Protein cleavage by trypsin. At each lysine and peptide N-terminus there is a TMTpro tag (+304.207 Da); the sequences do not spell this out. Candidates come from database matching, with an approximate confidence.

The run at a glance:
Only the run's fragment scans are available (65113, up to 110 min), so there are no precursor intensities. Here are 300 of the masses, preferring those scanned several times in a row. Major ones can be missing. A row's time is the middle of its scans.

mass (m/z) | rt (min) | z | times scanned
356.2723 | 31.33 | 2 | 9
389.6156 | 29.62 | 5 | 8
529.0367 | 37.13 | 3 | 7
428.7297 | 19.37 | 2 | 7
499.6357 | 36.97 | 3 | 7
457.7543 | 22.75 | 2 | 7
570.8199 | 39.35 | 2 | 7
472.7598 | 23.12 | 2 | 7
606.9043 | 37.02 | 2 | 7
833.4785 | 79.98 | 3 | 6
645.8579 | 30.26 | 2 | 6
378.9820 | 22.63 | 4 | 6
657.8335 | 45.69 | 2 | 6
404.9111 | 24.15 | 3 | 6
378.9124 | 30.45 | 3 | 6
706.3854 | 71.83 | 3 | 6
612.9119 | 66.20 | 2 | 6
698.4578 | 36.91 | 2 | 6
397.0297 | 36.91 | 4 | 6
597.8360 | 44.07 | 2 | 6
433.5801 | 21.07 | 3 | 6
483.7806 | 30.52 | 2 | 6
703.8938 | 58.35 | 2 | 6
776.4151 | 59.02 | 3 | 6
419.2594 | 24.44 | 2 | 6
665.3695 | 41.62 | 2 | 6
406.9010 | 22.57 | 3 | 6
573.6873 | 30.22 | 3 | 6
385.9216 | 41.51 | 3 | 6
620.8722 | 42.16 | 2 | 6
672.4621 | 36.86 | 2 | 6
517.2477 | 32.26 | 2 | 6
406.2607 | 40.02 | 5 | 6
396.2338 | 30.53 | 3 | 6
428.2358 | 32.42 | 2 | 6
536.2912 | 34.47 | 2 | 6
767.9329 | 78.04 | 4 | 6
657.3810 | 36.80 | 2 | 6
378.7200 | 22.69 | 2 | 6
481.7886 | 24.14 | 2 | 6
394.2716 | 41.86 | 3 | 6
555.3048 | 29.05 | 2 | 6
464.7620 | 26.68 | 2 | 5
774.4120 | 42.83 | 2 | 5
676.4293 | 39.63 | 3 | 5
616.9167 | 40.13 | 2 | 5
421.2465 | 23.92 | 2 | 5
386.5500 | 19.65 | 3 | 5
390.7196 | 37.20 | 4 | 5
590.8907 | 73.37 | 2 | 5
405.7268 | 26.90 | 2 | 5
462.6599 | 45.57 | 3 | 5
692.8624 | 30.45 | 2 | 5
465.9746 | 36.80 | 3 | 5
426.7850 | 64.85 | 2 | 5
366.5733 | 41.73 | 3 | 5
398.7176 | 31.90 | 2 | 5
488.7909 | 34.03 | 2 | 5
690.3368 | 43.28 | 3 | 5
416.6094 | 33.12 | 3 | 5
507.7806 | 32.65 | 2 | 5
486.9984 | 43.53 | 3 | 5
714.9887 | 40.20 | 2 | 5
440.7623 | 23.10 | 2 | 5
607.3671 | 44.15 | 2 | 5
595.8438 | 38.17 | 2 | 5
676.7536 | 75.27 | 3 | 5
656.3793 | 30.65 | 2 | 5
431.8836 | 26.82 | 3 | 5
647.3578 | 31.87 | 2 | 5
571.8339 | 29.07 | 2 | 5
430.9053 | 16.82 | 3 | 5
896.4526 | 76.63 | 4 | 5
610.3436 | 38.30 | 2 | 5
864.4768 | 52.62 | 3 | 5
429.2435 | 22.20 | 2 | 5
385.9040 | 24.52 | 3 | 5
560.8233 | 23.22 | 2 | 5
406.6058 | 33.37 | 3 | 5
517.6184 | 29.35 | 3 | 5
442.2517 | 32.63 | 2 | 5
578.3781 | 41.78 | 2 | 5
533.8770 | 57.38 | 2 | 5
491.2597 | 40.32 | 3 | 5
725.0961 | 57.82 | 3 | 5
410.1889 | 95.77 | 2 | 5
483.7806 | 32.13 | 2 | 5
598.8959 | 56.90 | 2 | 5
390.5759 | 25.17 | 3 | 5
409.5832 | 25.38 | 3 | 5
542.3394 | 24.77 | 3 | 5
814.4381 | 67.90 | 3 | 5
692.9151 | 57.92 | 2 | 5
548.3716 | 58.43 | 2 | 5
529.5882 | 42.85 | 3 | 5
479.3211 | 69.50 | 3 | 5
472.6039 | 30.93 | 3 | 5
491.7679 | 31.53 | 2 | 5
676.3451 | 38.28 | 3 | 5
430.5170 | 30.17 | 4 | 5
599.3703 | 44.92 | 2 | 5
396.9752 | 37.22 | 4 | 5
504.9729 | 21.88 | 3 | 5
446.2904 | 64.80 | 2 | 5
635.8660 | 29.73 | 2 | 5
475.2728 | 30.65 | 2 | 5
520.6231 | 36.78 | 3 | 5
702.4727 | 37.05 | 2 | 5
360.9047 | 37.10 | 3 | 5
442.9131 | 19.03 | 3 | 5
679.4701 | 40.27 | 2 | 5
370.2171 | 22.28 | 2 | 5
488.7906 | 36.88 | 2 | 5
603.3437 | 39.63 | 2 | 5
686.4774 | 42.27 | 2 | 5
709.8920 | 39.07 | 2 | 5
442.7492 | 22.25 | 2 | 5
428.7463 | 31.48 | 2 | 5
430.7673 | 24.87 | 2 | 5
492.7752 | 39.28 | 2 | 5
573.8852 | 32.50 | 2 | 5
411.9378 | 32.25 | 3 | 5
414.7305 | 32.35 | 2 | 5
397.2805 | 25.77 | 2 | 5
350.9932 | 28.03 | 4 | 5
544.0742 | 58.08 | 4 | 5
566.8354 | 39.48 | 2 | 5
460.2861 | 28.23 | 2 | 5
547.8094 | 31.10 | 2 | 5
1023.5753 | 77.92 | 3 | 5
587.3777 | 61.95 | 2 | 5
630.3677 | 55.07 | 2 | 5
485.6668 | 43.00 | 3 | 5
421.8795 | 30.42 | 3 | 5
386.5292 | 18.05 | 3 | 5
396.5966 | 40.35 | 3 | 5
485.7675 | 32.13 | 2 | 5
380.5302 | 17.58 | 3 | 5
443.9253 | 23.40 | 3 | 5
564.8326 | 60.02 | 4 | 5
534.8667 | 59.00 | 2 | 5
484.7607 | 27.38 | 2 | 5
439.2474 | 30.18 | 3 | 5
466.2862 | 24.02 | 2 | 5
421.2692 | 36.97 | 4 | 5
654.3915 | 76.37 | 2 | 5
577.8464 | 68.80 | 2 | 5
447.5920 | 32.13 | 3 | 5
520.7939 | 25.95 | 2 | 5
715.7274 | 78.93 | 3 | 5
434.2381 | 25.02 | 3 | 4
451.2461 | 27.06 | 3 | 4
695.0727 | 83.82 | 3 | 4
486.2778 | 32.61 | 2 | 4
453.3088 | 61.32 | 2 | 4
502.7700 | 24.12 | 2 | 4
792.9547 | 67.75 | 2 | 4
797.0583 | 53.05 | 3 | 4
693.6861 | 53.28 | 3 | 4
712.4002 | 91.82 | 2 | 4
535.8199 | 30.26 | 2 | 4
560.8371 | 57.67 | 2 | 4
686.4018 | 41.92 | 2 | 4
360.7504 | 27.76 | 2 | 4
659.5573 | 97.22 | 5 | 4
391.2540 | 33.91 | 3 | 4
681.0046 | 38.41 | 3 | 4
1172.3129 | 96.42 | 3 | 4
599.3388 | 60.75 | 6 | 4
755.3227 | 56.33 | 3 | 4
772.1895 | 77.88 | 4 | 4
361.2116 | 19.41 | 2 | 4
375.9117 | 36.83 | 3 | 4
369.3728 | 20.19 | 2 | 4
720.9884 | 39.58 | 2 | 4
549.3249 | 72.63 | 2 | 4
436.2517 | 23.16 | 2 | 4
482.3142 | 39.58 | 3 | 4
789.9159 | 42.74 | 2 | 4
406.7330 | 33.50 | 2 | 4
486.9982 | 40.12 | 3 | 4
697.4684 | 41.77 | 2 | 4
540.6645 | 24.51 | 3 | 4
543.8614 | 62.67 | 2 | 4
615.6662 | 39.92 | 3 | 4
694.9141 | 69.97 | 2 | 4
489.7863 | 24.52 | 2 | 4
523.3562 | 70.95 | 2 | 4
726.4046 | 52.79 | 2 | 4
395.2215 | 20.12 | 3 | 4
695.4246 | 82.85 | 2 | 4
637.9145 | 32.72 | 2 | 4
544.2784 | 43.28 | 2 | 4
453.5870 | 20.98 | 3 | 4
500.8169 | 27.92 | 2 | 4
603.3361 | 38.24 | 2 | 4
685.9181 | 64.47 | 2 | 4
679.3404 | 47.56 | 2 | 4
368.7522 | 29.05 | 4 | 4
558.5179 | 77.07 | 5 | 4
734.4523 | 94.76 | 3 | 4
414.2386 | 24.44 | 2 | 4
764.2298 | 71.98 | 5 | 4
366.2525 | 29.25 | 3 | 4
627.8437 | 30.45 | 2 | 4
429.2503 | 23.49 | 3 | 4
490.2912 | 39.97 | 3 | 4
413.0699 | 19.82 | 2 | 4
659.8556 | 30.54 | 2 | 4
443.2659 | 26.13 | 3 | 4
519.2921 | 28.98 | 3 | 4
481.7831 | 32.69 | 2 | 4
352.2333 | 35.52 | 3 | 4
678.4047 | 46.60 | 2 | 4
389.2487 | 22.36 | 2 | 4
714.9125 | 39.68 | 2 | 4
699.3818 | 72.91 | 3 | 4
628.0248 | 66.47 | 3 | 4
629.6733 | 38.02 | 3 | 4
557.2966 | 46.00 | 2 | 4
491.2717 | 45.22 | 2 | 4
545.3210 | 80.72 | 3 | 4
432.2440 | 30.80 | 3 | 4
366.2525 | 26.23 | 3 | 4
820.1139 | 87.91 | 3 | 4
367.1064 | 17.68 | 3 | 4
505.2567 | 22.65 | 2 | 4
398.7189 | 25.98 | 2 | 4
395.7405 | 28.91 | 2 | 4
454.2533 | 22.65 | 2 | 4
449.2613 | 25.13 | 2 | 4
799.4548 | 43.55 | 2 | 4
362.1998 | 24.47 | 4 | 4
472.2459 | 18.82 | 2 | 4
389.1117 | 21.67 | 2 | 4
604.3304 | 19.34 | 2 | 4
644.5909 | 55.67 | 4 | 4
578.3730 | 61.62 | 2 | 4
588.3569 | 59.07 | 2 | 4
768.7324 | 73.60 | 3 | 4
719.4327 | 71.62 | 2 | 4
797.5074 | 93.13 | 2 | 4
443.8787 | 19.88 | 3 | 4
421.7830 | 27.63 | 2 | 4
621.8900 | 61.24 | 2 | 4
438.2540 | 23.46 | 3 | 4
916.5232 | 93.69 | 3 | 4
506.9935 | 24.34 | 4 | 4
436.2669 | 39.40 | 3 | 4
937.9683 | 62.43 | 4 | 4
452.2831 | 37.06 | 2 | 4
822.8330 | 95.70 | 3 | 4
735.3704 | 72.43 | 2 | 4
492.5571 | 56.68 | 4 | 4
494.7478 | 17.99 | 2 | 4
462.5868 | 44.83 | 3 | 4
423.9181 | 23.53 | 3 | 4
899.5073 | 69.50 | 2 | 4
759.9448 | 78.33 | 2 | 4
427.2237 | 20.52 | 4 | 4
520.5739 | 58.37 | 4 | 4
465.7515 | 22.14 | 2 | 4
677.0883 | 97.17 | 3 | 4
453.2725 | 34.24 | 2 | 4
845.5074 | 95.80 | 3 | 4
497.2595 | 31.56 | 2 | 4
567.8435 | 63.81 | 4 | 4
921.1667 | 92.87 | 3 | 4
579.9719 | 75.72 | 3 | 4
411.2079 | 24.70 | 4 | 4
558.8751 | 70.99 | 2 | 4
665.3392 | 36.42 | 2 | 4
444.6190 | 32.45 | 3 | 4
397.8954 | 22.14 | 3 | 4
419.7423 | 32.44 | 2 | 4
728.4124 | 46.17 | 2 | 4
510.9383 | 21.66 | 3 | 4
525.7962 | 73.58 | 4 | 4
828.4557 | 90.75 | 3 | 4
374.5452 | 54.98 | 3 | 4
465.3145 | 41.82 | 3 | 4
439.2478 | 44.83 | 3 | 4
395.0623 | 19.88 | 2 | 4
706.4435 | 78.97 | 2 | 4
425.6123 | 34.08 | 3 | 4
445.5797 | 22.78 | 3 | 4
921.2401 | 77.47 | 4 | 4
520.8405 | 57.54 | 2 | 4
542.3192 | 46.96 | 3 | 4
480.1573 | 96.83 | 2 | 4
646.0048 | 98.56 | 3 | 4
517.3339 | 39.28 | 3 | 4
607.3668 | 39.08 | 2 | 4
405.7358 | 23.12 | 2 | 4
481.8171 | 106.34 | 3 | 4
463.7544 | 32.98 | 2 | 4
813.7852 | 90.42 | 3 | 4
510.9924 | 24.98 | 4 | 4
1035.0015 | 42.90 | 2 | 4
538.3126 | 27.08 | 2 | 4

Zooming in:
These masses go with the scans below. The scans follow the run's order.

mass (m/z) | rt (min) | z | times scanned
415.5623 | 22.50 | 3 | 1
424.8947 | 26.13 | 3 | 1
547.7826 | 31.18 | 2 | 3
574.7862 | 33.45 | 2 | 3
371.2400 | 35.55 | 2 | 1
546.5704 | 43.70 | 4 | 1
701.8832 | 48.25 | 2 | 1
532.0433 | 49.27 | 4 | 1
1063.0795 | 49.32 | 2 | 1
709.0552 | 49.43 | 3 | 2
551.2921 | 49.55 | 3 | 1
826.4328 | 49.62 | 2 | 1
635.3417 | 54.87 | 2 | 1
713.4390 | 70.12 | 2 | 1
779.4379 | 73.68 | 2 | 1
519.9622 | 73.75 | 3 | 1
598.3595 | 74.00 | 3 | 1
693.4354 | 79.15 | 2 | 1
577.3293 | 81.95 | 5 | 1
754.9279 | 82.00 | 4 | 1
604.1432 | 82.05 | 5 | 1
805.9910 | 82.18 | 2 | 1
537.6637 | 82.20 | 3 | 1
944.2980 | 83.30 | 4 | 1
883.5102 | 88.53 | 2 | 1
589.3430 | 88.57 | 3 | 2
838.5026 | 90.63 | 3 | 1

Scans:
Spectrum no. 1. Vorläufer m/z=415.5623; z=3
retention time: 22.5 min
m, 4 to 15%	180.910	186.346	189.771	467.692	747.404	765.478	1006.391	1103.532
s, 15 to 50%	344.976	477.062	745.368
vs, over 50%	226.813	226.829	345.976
Identified fragments: none made
Putative peptide: no confident match

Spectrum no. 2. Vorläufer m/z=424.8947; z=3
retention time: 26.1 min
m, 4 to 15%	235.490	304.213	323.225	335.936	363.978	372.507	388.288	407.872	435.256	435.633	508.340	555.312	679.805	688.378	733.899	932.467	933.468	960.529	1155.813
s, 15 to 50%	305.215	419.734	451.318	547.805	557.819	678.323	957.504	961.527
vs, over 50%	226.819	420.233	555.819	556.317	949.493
Identified fragments: none made
Putative peptide: unidentified

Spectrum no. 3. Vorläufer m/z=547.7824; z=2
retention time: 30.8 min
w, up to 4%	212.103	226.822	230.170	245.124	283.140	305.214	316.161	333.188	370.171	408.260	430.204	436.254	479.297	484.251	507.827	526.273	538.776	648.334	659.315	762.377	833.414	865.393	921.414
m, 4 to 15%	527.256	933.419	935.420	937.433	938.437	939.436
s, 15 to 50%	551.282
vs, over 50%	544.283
Identified fragments: 333.188 y3 | 544.283 y5 | 659.315 y6 | 436.254 b1 | 551.282 b2 | 648.334 b3 | 762.377 b4 | 833.414 b5 | 245.124 y2-NH3 | 316.161 y3-NH3 | 430.204 y4-NH3 | 526.273 y5-H2O | 527.256 y5-NH3 | 408.260 a1 | 538.776 precursor-H2O^2 | 212.103 internal-PN | 283.140 internal-PNA | 370.171 internal-PNAS | 305.214 cleaved tag
Putative peptide: MDPNASR
Estimated probability: 99%

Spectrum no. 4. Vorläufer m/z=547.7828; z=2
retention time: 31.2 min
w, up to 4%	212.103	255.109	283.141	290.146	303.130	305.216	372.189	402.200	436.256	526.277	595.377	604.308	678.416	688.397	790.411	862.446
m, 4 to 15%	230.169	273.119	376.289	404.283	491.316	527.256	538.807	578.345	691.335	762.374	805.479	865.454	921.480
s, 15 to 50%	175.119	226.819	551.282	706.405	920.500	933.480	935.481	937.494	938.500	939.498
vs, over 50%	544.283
The same precursor as scan 3 and at about the same time. Recurring here: that scan's b1, b2, b4 and y5.
Identified fragments: 175.119 y1 | 544.283 y5 | 436.256 b1 | 551.282 b2 | 762.374 b4 | 526.277 y5-H2O | 527.256 y5-NH3 | 255.109 internal-NAS-H2O | 273.119 internal-NAS | 283.141 internal-PNA | 305.216 cleaved tag
Putative peptide: MDPNASR
Estimated probability: 85%

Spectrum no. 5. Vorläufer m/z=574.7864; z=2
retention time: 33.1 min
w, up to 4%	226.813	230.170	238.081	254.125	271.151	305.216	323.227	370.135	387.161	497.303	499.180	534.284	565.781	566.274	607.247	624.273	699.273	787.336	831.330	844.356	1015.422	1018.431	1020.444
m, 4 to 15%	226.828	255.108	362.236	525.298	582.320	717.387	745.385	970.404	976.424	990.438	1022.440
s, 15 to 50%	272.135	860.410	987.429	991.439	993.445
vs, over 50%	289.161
Identified fragments: 289.161 y2 | 624.273 y5 | 787.336 y6 | 362.236 b1 | 525.298 b2 | 582.320 b3 | 745.385 b4 | 860.410 b5 | 271.151 y2-H2O | 272.135 y2-NH3 | 387.161 y3-NH3 | 607.247 y5-NH3 | 497.303 a2 | 717.387 a4 | 565.781 precursor-H2O^2 | 566.274 precursor-NH3^2 | 499.180 internal-YGYD | 305.216 cleaved tag
Putative peptide: GYGYDNR
Estimated probability: 99%

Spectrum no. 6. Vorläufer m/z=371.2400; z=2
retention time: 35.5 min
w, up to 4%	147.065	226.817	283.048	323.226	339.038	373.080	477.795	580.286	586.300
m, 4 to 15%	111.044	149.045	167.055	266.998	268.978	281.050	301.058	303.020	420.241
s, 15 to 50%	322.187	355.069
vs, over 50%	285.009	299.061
Identified fragments: none made
Putative peptide: none found

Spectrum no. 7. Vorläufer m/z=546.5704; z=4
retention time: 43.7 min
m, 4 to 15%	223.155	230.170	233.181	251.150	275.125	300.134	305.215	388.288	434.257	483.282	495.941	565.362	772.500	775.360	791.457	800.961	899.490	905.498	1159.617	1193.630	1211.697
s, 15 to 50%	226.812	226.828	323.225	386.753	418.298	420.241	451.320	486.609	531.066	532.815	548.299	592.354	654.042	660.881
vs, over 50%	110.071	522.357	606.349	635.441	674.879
Identified fragments: none made
Putative peptide: no confident match

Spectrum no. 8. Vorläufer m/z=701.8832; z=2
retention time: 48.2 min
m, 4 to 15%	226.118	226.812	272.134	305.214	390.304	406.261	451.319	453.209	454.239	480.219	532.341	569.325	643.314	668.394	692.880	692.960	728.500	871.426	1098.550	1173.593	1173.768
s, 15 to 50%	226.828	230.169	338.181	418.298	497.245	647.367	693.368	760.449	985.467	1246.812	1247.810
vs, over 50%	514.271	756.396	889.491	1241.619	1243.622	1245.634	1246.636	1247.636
Identified fragments: 514.271 y4 | 643.314 y5 | 756.396 y6 | 871.426 y7 | 985.467 y8 | 418.298 b1 | 532.341 b2 | 647.367 b3 | 760.449 b4 | 889.491 b5 | 272.134 y2-NH3 | 497.245 y4-NH3 | 390.304 a1 | 692.880 precursor-H2O^2 | 693.368 precursor-NH3^2 | 226.118 internal-PQ | 305.214 cleaved tag
Putative peptide: INDIEPQNR
Estimated probability: 99%

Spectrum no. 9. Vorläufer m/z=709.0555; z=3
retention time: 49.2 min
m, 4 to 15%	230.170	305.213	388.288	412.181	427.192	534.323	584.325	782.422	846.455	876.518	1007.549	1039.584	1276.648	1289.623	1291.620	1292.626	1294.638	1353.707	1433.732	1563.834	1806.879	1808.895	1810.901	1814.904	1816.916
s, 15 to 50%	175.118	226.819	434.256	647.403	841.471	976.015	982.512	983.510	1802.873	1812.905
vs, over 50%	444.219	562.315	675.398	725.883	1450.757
Identified fragments: 175.118 y1 | 444.219 y4 | 876.518 y5 | 1039.584 y6 | 584.325 y7^2 | 1353.707 y9 | 1450.757 y10 | 725.883 y10^2 | 1563.834 y11 | 782.422 y11^2 | 846.455 y12^2 | 434.256 b1 | 562.315 b2 | 675.398 b3 | 841.471 b9^2 | 976.015 b12^2 | 427.192 y4-NH3 | 1433.732 y10-NH3 | 534.323 a2 | 647.403 a3 | 412.181 internal-PGEQ | 1007.549 internal-PGEQYK | 305.213 cleaved tag
Putative peptide: EQIPGEQYKPGDR
Estimated probability: 99%

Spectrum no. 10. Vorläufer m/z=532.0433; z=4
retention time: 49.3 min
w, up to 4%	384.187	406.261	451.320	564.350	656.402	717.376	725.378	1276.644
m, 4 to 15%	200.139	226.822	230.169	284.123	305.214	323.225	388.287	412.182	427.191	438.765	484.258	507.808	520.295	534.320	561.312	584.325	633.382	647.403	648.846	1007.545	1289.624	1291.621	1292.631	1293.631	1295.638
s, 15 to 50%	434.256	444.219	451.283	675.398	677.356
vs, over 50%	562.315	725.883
Same neutral mass as scan 9, in a different charge state and at about the same time. Shared peaks include that scan's b1, b2, b3, y4, y7^2 and y10^2.
Identified fragments: 444.219 y4 | 438.765 y5^2 | 520.295 y6^2 | 584.325 y7^2 | 648.846 y8^2 | 677.356 y9^2 | 725.883 y10^2 | 484.258 y10^3 | 434.256 b1 | 562.315 b2 | 675.398 b3 | 427.191 y4-NH3 | 717.376 y10-NH3^2 | 406.261 a1 | 534.320 a2 | 647.403 a3 | 284.123 internal-PGE | 412.182 internal-PGEQ | 1007.545 internal-PGEQYK | 305.214 cleaved tag
Putative peptide: EQIPGEQYKPGDR
Estimated probability: 99%

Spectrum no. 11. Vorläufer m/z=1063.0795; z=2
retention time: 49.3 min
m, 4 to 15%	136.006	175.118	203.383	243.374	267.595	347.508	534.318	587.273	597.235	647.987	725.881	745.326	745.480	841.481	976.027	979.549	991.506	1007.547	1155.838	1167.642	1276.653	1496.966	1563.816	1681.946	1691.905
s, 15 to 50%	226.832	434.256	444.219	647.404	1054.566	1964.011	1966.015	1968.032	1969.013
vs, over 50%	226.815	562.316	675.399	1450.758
The same neutral mass as scan 9, at another charge and at about the same time. Recurring here: that scan's b2, b3, b9^2, b12^2, y1, y4, y10 and y10^2.
Identified fragments: 175.118 y1 | 444.219 y4 | 1167.642 y7 | 1450.758 y10 | 725.881 y10^2 | 1691.905 y12 | 434.256 b1 | 562.316 b2 | 675.399 b3 | 1681.946 b9 | 841.481 b9^2 | 976.027 b12^2 | 534.318 a2 | 647.404 a3 | 1054.566 precursor-NH3^2 | 1007.547 internal-PGEQYK
Putative peptide: EQIPGEQYKPGDR
Estimated probability: 99%

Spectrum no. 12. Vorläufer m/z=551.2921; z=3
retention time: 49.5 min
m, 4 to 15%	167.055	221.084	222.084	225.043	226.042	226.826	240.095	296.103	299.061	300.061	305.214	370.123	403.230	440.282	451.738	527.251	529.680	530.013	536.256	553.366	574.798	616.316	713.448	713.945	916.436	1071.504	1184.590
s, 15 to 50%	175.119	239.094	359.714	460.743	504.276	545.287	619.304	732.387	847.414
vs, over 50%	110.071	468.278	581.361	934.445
Identified fragments: 175.119 y1 | 403.230 y3 | 504.276 y4 | 619.304 y5 | 732.387 y6 | 847.414 y7 | 934.445 y8 | 1071.504 y9 | 536.256 y9^2 | 1184.590 y10 | 468.278 b1 | 581.361 b2 | 359.714 b3^2 | 460.743 b5^2 | 574.798 b7^2 | 916.436 y8-H2O | 527.251 y9-H2O^2 | 451.738 b5-H2O^2 | 616.316 b8-H2O^2 | 440.282 a1 | 553.366 a2 | 545.287 precursor-H2O^3 | 110.071 imm(H) | 305.214 cleaved tag
Putative peptide: YLHSDIDTVER
Estimated probability: 99%

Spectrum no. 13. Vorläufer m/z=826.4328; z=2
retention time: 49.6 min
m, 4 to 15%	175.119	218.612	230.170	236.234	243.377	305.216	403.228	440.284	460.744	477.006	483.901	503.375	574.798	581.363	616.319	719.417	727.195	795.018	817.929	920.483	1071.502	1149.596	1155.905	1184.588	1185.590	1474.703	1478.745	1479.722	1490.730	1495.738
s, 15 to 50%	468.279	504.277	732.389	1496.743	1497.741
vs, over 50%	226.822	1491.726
The same neutral mass as scan 12, at another charge and at about the same time. The peaks in common include that scan's b5^2, b7^2, y1, y3, y4, y6, y9 and y10.
Identified fragments: 175.119 y1 | 403.228 y3 | 504.277 y4 | 732.389 y6 | 1071.502 y9 | 1184.588 y10 | 468.279 b1 | 581.363 b2 | 920.483 b5 | 460.744 b5^2 | 574.798 b7^2 | 616.319 b8-H2O^2 | 440.284 a1 | 817.929 precursor-NH3^2 | 305.216 cleaved tag
Putative peptide: YLHSDIDTVER
Estimated probability: 99%

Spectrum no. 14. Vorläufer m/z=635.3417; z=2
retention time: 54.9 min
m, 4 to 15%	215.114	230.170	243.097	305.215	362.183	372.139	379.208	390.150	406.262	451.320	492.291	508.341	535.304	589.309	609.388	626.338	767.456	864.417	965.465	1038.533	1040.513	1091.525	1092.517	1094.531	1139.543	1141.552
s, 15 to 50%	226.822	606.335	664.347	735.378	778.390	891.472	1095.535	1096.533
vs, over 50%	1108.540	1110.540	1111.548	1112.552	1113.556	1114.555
Identified fragments: 379.208 y3 | 492.291 y4 | 606.335 y5 | 735.378 y6 | 864.417 y7 | 406.262 b1 | 535.304 b2 | 664.347 b3 | 778.390 b4 | 891.472 b5 | 1038.533 b6 | 215.114 y2-NH3 | 362.183 y3-NH3 | 589.309 y5-NH3 | 626.338 precursor-H2O^2 | 305.215 cleaved tag
Putative peptide: TEENLFGR
Estimated probability: 99%

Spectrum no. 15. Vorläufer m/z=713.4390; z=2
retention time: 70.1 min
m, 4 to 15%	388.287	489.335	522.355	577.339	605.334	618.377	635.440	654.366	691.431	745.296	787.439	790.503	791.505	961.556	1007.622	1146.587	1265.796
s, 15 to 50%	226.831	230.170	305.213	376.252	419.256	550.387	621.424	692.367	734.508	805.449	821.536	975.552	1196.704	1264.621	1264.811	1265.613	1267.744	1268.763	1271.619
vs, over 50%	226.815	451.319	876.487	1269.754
Identified fragments: 451.319 y1 | 550.387 y2 | 621.424 y3 | 734.508 y4 | 821.536 y5 | 1007.622 y6 | 419.256 b1 | 605.334 b2 | 692.367 b3 | 805.449 b4 | 876.487 b5 | 975.552 b6 | 787.439 b4-H2O | 577.339 a2 | 305.213 cleaved tag
Putative peptide: NWSLAVK
Estimated probability: 99%

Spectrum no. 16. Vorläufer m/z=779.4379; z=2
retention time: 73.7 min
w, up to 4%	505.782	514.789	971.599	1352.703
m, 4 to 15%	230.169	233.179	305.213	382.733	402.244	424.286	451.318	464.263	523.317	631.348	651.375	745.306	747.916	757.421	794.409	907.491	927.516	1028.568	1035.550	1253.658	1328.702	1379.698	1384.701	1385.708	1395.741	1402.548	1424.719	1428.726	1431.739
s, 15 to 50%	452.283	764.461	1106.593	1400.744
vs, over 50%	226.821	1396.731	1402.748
Identified fragments: 402.244 y4 | 631.348 y6 | 794.409 y7 | 907.491 y8 | 1035.550 y9 | 1106.593 y10 | 452.283 b1 | 523.317 b2 | 651.375 b3 | 764.461 b4 | 927.516 b5 | 1028.568 b6 | 424.286 a1 | 305.213 cleaved tag
Putative peptide: FAQLYTQVAGR
Estimated probability: 99%

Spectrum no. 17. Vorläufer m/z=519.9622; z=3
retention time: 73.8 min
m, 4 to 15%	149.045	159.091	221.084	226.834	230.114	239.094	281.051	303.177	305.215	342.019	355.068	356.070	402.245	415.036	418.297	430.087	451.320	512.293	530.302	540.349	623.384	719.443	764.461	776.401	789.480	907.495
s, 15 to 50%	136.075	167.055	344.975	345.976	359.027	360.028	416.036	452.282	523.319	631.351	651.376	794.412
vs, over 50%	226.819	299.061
Same neutral mass as scan 16, in a different charge state and at about the same time. Recurring here: that scan's b1, b2, b3, b4, y4, y6, y7 and y8.
Identified fragments: 303.177 y3 | 402.245 y4 | 530.302 y5 | 631.351 y6 | 794.412 y7 | 907.495 y8 | 452.282 b1 | 523.319 b2 | 651.376 b3 | 764.461 b4 | 776.401 y7-H2O | 623.384 a3 | 136.075 imm(Y) | 305.215 cleaved tag
Putative peptide: FAQLYTQVAGR
Estimated probability: 99%

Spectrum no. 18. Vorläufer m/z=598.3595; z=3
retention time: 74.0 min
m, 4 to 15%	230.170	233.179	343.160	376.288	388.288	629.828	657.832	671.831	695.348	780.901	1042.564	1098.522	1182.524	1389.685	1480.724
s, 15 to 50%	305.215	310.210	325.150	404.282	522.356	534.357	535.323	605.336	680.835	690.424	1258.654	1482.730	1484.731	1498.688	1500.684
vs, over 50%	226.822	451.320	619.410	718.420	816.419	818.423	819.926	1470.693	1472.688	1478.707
Identified fragments: 451.320 y1 | 522.356 y2 | 619.410 y3 | 310.210 y3^2 | 605.336 b2 | 718.420 b3 | 1042.564 b7-H2O | 690.424 a3 | 343.160 internal-PSGT | 305.215 cleaved tag
Putative peptide: WNIPSGTIPAK via the M+1 peak
Estimated probability: 99%

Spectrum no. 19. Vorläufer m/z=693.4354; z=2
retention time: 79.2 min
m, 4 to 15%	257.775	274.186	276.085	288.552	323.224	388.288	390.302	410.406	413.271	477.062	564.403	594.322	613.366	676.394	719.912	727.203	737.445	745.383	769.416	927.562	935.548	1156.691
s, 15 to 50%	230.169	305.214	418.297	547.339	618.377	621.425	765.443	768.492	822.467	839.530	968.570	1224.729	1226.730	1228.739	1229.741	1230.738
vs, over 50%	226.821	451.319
Identified fragments: 451.319 y1 | 621.425 y3 | 768.492 y4 | 839.530 y5 | 968.570 y6 | 418.297 b1 | 547.339 b2 | 618.377 b3 | 765.443 b4 | 935.548 b6 | 390.302 a1 | 737.445 a4 | 305.214 cleaved tag
Putative peptide: IEAFLGK
Estimated probability: 20%
Runners-up: IEALFGK 20%
These differ by one swap of neighbours.

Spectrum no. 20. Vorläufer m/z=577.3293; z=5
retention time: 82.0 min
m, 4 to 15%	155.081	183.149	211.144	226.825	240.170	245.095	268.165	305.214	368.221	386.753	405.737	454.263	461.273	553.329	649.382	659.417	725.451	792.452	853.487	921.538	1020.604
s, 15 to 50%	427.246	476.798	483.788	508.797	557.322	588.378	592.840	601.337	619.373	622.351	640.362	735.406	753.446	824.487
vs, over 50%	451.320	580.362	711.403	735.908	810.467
Identified fragments: 451.320 y1 | 588.378 y2 | 659.417 y3 | 386.753 y4^2 | 508.797 y6^2 | 601.337 y8^2 | 619.373 b3 | 853.487 b5 | 427.246 b5^2 | 483.788 b6^2 | 557.322 b7^2 | 592.840 b8^2 | 649.382 b9^2 | 735.406 b11^2 | 476.798 y6-CH4SO^2 | 305.214 cleaved tag | 735.908 b11^2 M+1
Putative peptide: TNVPHIFAIGDIVGQPM(ox)LAHK
Estimated probability: 99%
Another precursor seems to contribute: FTSIGPLMEK (3+), giving 553.329 b2 | 580.362 y2 | 640.362 b3 | 711.403 y3 | 753.446 b4 | 810.467 b5 | 824.487 y4 | 921.538 y5 | 1020.604 b7

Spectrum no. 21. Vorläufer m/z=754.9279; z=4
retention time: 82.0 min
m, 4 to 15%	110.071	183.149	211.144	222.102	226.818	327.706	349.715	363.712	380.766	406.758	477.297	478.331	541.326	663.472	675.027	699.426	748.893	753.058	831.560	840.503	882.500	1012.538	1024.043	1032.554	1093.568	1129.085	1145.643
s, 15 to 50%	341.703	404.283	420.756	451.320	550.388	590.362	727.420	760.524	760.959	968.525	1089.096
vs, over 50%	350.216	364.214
Identified fragments: 451.320 y1 | 550.388 y2 | 663.472 y3 | 760.524 y4 | 380.766 y4^2 | 831.560 y5 | 760.959 y10^2 | 882.500 y12^2 | 968.525 y14^2 | 1032.554 y15^2 | 1089.096 y16^2 | 1145.643 y17^2 | 404.283 b1 | 590.362 b2 | 727.420 b3 | 364.214 b3^2 | 840.503 b4 | 420.756 b4^2 | 477.297 b5^2 | 541.326 b6^2 | 748.893 b10^2 | 675.027 b14^3 | 1093.568 b15^2 | 1129.085 b16^2 | 753.058 b16^3 | 1024.043 y15-NH3^2 | 699.426 a3 | 183.149 internal-PL-CO | 211.144 internal-PL | 110.071 imm(H)
Putative peptide: VWHILQGDQDLREQYAPLVK
Estimated probability: 99%

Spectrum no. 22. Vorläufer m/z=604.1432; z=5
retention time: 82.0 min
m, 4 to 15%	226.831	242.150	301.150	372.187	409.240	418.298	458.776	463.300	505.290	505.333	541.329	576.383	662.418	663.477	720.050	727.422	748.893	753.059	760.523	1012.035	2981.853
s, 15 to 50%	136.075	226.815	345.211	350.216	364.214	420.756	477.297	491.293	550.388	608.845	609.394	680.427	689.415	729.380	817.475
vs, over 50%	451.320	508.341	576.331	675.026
Same neutral mass as scan 21, in a different charge state and at about the same time. The peaks in common include scan 21's b6^2, b10^2, b14^3, b16^3, y1, y2, y3 and y4.
Identified fragments: 451.320 y1 | 550.388 y2 | 663.477 y3 | 760.523 y4 | 727.422 b3 | 364.214 b3^2 | 420.756 b4^2 | 477.297 b5^2 | 541.329 b6^2 | 748.893 b10^2 | 1012.035 b14^2 | 675.026 b14^3 | 729.380 b15^3 | 753.059 b16^3 | 136.075 imm(Y)
Putative peptide: VWHILQGDQDLREQYAPLVK
Estimated probability: 95%
Another precursor seems to contribute: EAAIQVSNVAIFNAATGK (4+), giving 505.290 b2 | 508.341 y2 | 576.331 b3 | 680.427 y4 | 689.415 b4 | 817.475 b5

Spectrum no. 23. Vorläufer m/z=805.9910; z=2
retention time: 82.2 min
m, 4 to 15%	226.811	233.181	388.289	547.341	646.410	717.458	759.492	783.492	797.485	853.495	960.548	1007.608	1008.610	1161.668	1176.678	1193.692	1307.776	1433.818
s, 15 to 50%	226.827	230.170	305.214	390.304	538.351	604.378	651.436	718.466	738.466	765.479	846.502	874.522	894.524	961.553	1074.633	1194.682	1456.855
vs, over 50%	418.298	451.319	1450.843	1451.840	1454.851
Identified fragments: 451.319 y1 | 538.351 y2 | 651.436 y3 | 765.479 y4 | 894.524 y5 | 1007.608 y6 | 1193.692 y7 | 418.298 b1 | 604.378 b2 | 717.458 b3 | 846.502 b4 | 960.548 b5 | 390.304 a1 | 797.485 precursor-NH3^2 | 305.214 cleaved tag | 1008.610 y6 M+1
Putative peptide: IWIENLSK
Estimated probability: 99%

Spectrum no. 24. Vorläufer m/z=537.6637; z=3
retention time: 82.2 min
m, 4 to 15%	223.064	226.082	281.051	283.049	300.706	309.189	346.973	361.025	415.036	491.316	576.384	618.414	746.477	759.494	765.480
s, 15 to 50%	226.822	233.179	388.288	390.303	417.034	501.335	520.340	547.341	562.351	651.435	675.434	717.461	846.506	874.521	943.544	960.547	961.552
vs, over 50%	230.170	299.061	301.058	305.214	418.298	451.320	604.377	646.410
Same neutral mass as scan 23, at another charge and at about the same time. The peaks in common include that scan's b1, b2, b3, b4, b5, y1, y3 and y4.
Identified fragments: 451.320 y1 | 651.435 y3 | 765.480 y4 | 418.298 b1 | 604.377 b2 | 717.461 b3 | 846.506 b4 | 960.547 b5 | 520.340 y2-H2O | 390.303 a1 | 576.384 a2 | 305.214 cleaved tag
Putative peptide: IWIENLSK
Estimated probability: 99%

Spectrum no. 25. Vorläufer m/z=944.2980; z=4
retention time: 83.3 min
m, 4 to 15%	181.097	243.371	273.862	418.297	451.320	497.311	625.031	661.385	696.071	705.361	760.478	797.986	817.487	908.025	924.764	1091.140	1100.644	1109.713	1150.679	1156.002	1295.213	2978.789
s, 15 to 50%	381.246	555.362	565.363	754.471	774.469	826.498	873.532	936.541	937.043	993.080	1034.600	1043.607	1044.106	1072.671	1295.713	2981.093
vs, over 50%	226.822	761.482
Identified fragments: 451.320 y1 | 565.363 y2 | 761.482 y4 | 381.246 y4^2 | 1072.671 y7 | 418.297 b1 | 1109.713 b5 | 555.362 b5^2 | 754.471 b9^2 | 797.986 b10^2 | 826.498 b11^2 | 908.025 b12^2 | 936.541 b13^2 | 993.080 b14^2 | 1043.607 b15^2 | 1150.679 b17^2 | 1295.213 b20^2 | 817.487 b11-H2O^2 | 1034.600 b15-H2O^2 | 1091.140 b16-H2O^2 | 937.043 b13^2 M+1 | 1044.106 b15^2 M+1
Putative peptide: ITTGKPTTVSGYGITITSSDLPTIPVNK
Estimated probability: 99%

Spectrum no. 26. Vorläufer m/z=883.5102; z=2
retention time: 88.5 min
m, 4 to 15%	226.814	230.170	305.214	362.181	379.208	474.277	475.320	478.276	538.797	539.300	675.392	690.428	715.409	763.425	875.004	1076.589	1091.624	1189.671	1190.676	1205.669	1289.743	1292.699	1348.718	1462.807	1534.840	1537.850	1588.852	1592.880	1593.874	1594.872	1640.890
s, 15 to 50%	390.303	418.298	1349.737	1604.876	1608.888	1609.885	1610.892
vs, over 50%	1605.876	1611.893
Identified fragments: 379.208 y3 | 478.276 y4 | 690.428 y6 | 1348.718 y13 | 418.298 b1 | 475.320 b2 | 763.425 b5 | 1076.589 b8 | 1189.671 b9 | 362.181 y3-NH3 | 390.303 a1 | 305.214 cleaved tag | 1190.676 b9 M+1
Putative peptide: LGSNSLAELVVFGR
Estimated probability: 99%

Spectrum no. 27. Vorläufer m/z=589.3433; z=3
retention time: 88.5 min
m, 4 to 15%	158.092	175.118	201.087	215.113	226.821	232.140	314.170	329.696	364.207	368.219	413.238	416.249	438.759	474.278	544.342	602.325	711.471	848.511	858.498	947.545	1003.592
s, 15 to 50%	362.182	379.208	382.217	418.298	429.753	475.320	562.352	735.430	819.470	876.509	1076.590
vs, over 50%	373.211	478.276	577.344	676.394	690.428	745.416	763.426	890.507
The same neutral mass as scan 26, at another charge and at about the same time. Shared peaks include that scan's b1, b2, b5, b8, y3, y4 and y6.
Identified fragments: 175.118 y1 | 232.140 y2 | 379.208 y3 | 478.276 y4 | 577.344 y5 | 690.428 y6 | 819.470 y7 | 890.507 y8 | 1003.592 y9 | 418.298 b1 | 475.320 b2 | 562.352 b3 | 676.394 b4 | 763.426 b5 | 876.509 b6 | 947.545 b7 | 1076.590 b8 | 158.092 y1-NH3 | 215.113 y2-NH3 | 362.182 y3-NH3 | 544.342 b3-H2O | 745.416 b5-H2O | 858.498 b6-H2O | 735.430 a5 | 848.511 a6 | 201.087 internal-AE | 314.170 internal-LAE | 413.238 internal-AELV
Putative peptide: LGSNSLAELVVFGR
Estimated probability: 99%

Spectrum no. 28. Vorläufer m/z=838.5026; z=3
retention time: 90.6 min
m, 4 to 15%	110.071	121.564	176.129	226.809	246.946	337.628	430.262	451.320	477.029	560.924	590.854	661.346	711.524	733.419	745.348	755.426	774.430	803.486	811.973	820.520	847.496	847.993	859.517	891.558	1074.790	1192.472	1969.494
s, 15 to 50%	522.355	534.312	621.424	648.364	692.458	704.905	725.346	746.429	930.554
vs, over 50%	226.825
Identified fragments: 451.320 y1 | 522.355 y2 | 621.424 y3 | 692.458 y4 | 820.520 y5 | 891.558 y6 | 746.429 b4 | 859.517 b5 | 930.554 b6 | 534.312 b7^2 | 590.854 b8^2 | 648.364 b9^2 | 704.905 b10^2 | 755.426 b11^2 | 811.973 b12^2 | 847.496 b13^2 | 803.486 y5-NH3 | 110.071 imm(H) | 847.993 b13^2 M+1
Putative peptide: VVDQLAHIDLTLAQAVAK
Estimated probability: 99%

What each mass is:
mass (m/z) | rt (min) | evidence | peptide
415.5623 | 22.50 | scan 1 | unassigned
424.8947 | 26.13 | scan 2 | unassigned
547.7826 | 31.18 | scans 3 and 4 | MDPNASR
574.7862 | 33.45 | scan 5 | GYGYDNR
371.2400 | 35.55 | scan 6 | unassigned
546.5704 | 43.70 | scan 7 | unassigned
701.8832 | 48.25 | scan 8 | INDIEPQNR
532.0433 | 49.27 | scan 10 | EQIPGEQYKPGDR
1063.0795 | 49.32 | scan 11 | EQIPGEQYKPGDR
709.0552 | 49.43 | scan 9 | EQIPGEQYKPGDR
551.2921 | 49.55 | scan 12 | YLHSDIDTVER
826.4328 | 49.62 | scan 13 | YLHSDIDTVER
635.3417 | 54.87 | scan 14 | TEENLFGR
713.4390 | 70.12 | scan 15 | NWSLAVK
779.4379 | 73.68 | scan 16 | FAQLYTQVAGR
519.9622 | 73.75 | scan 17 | FAQLYTQVAGR
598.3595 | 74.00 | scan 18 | WNIPSGTIPAK via the M+1 peak
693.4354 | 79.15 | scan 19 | IEAFLGK (only a guess)
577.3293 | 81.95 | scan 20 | TNVPHIFAIGDIVGQPM(ox)LAHK
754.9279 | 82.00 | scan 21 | VWHILQGDQDLREQYAPLVK
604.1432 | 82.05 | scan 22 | VWHILQGDQDLREQYAPLVK
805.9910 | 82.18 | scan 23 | IWIENLSK
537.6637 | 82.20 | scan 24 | IWIENLSK
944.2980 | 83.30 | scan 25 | ITTGKPTTVSGYGITITSSDLPTIPVNK
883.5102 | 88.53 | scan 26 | LGSNSLAELVVFGR
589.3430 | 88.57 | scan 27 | LGSNSLAELVVFGR
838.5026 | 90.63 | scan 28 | VVDQLAHIDLTLAQAVAK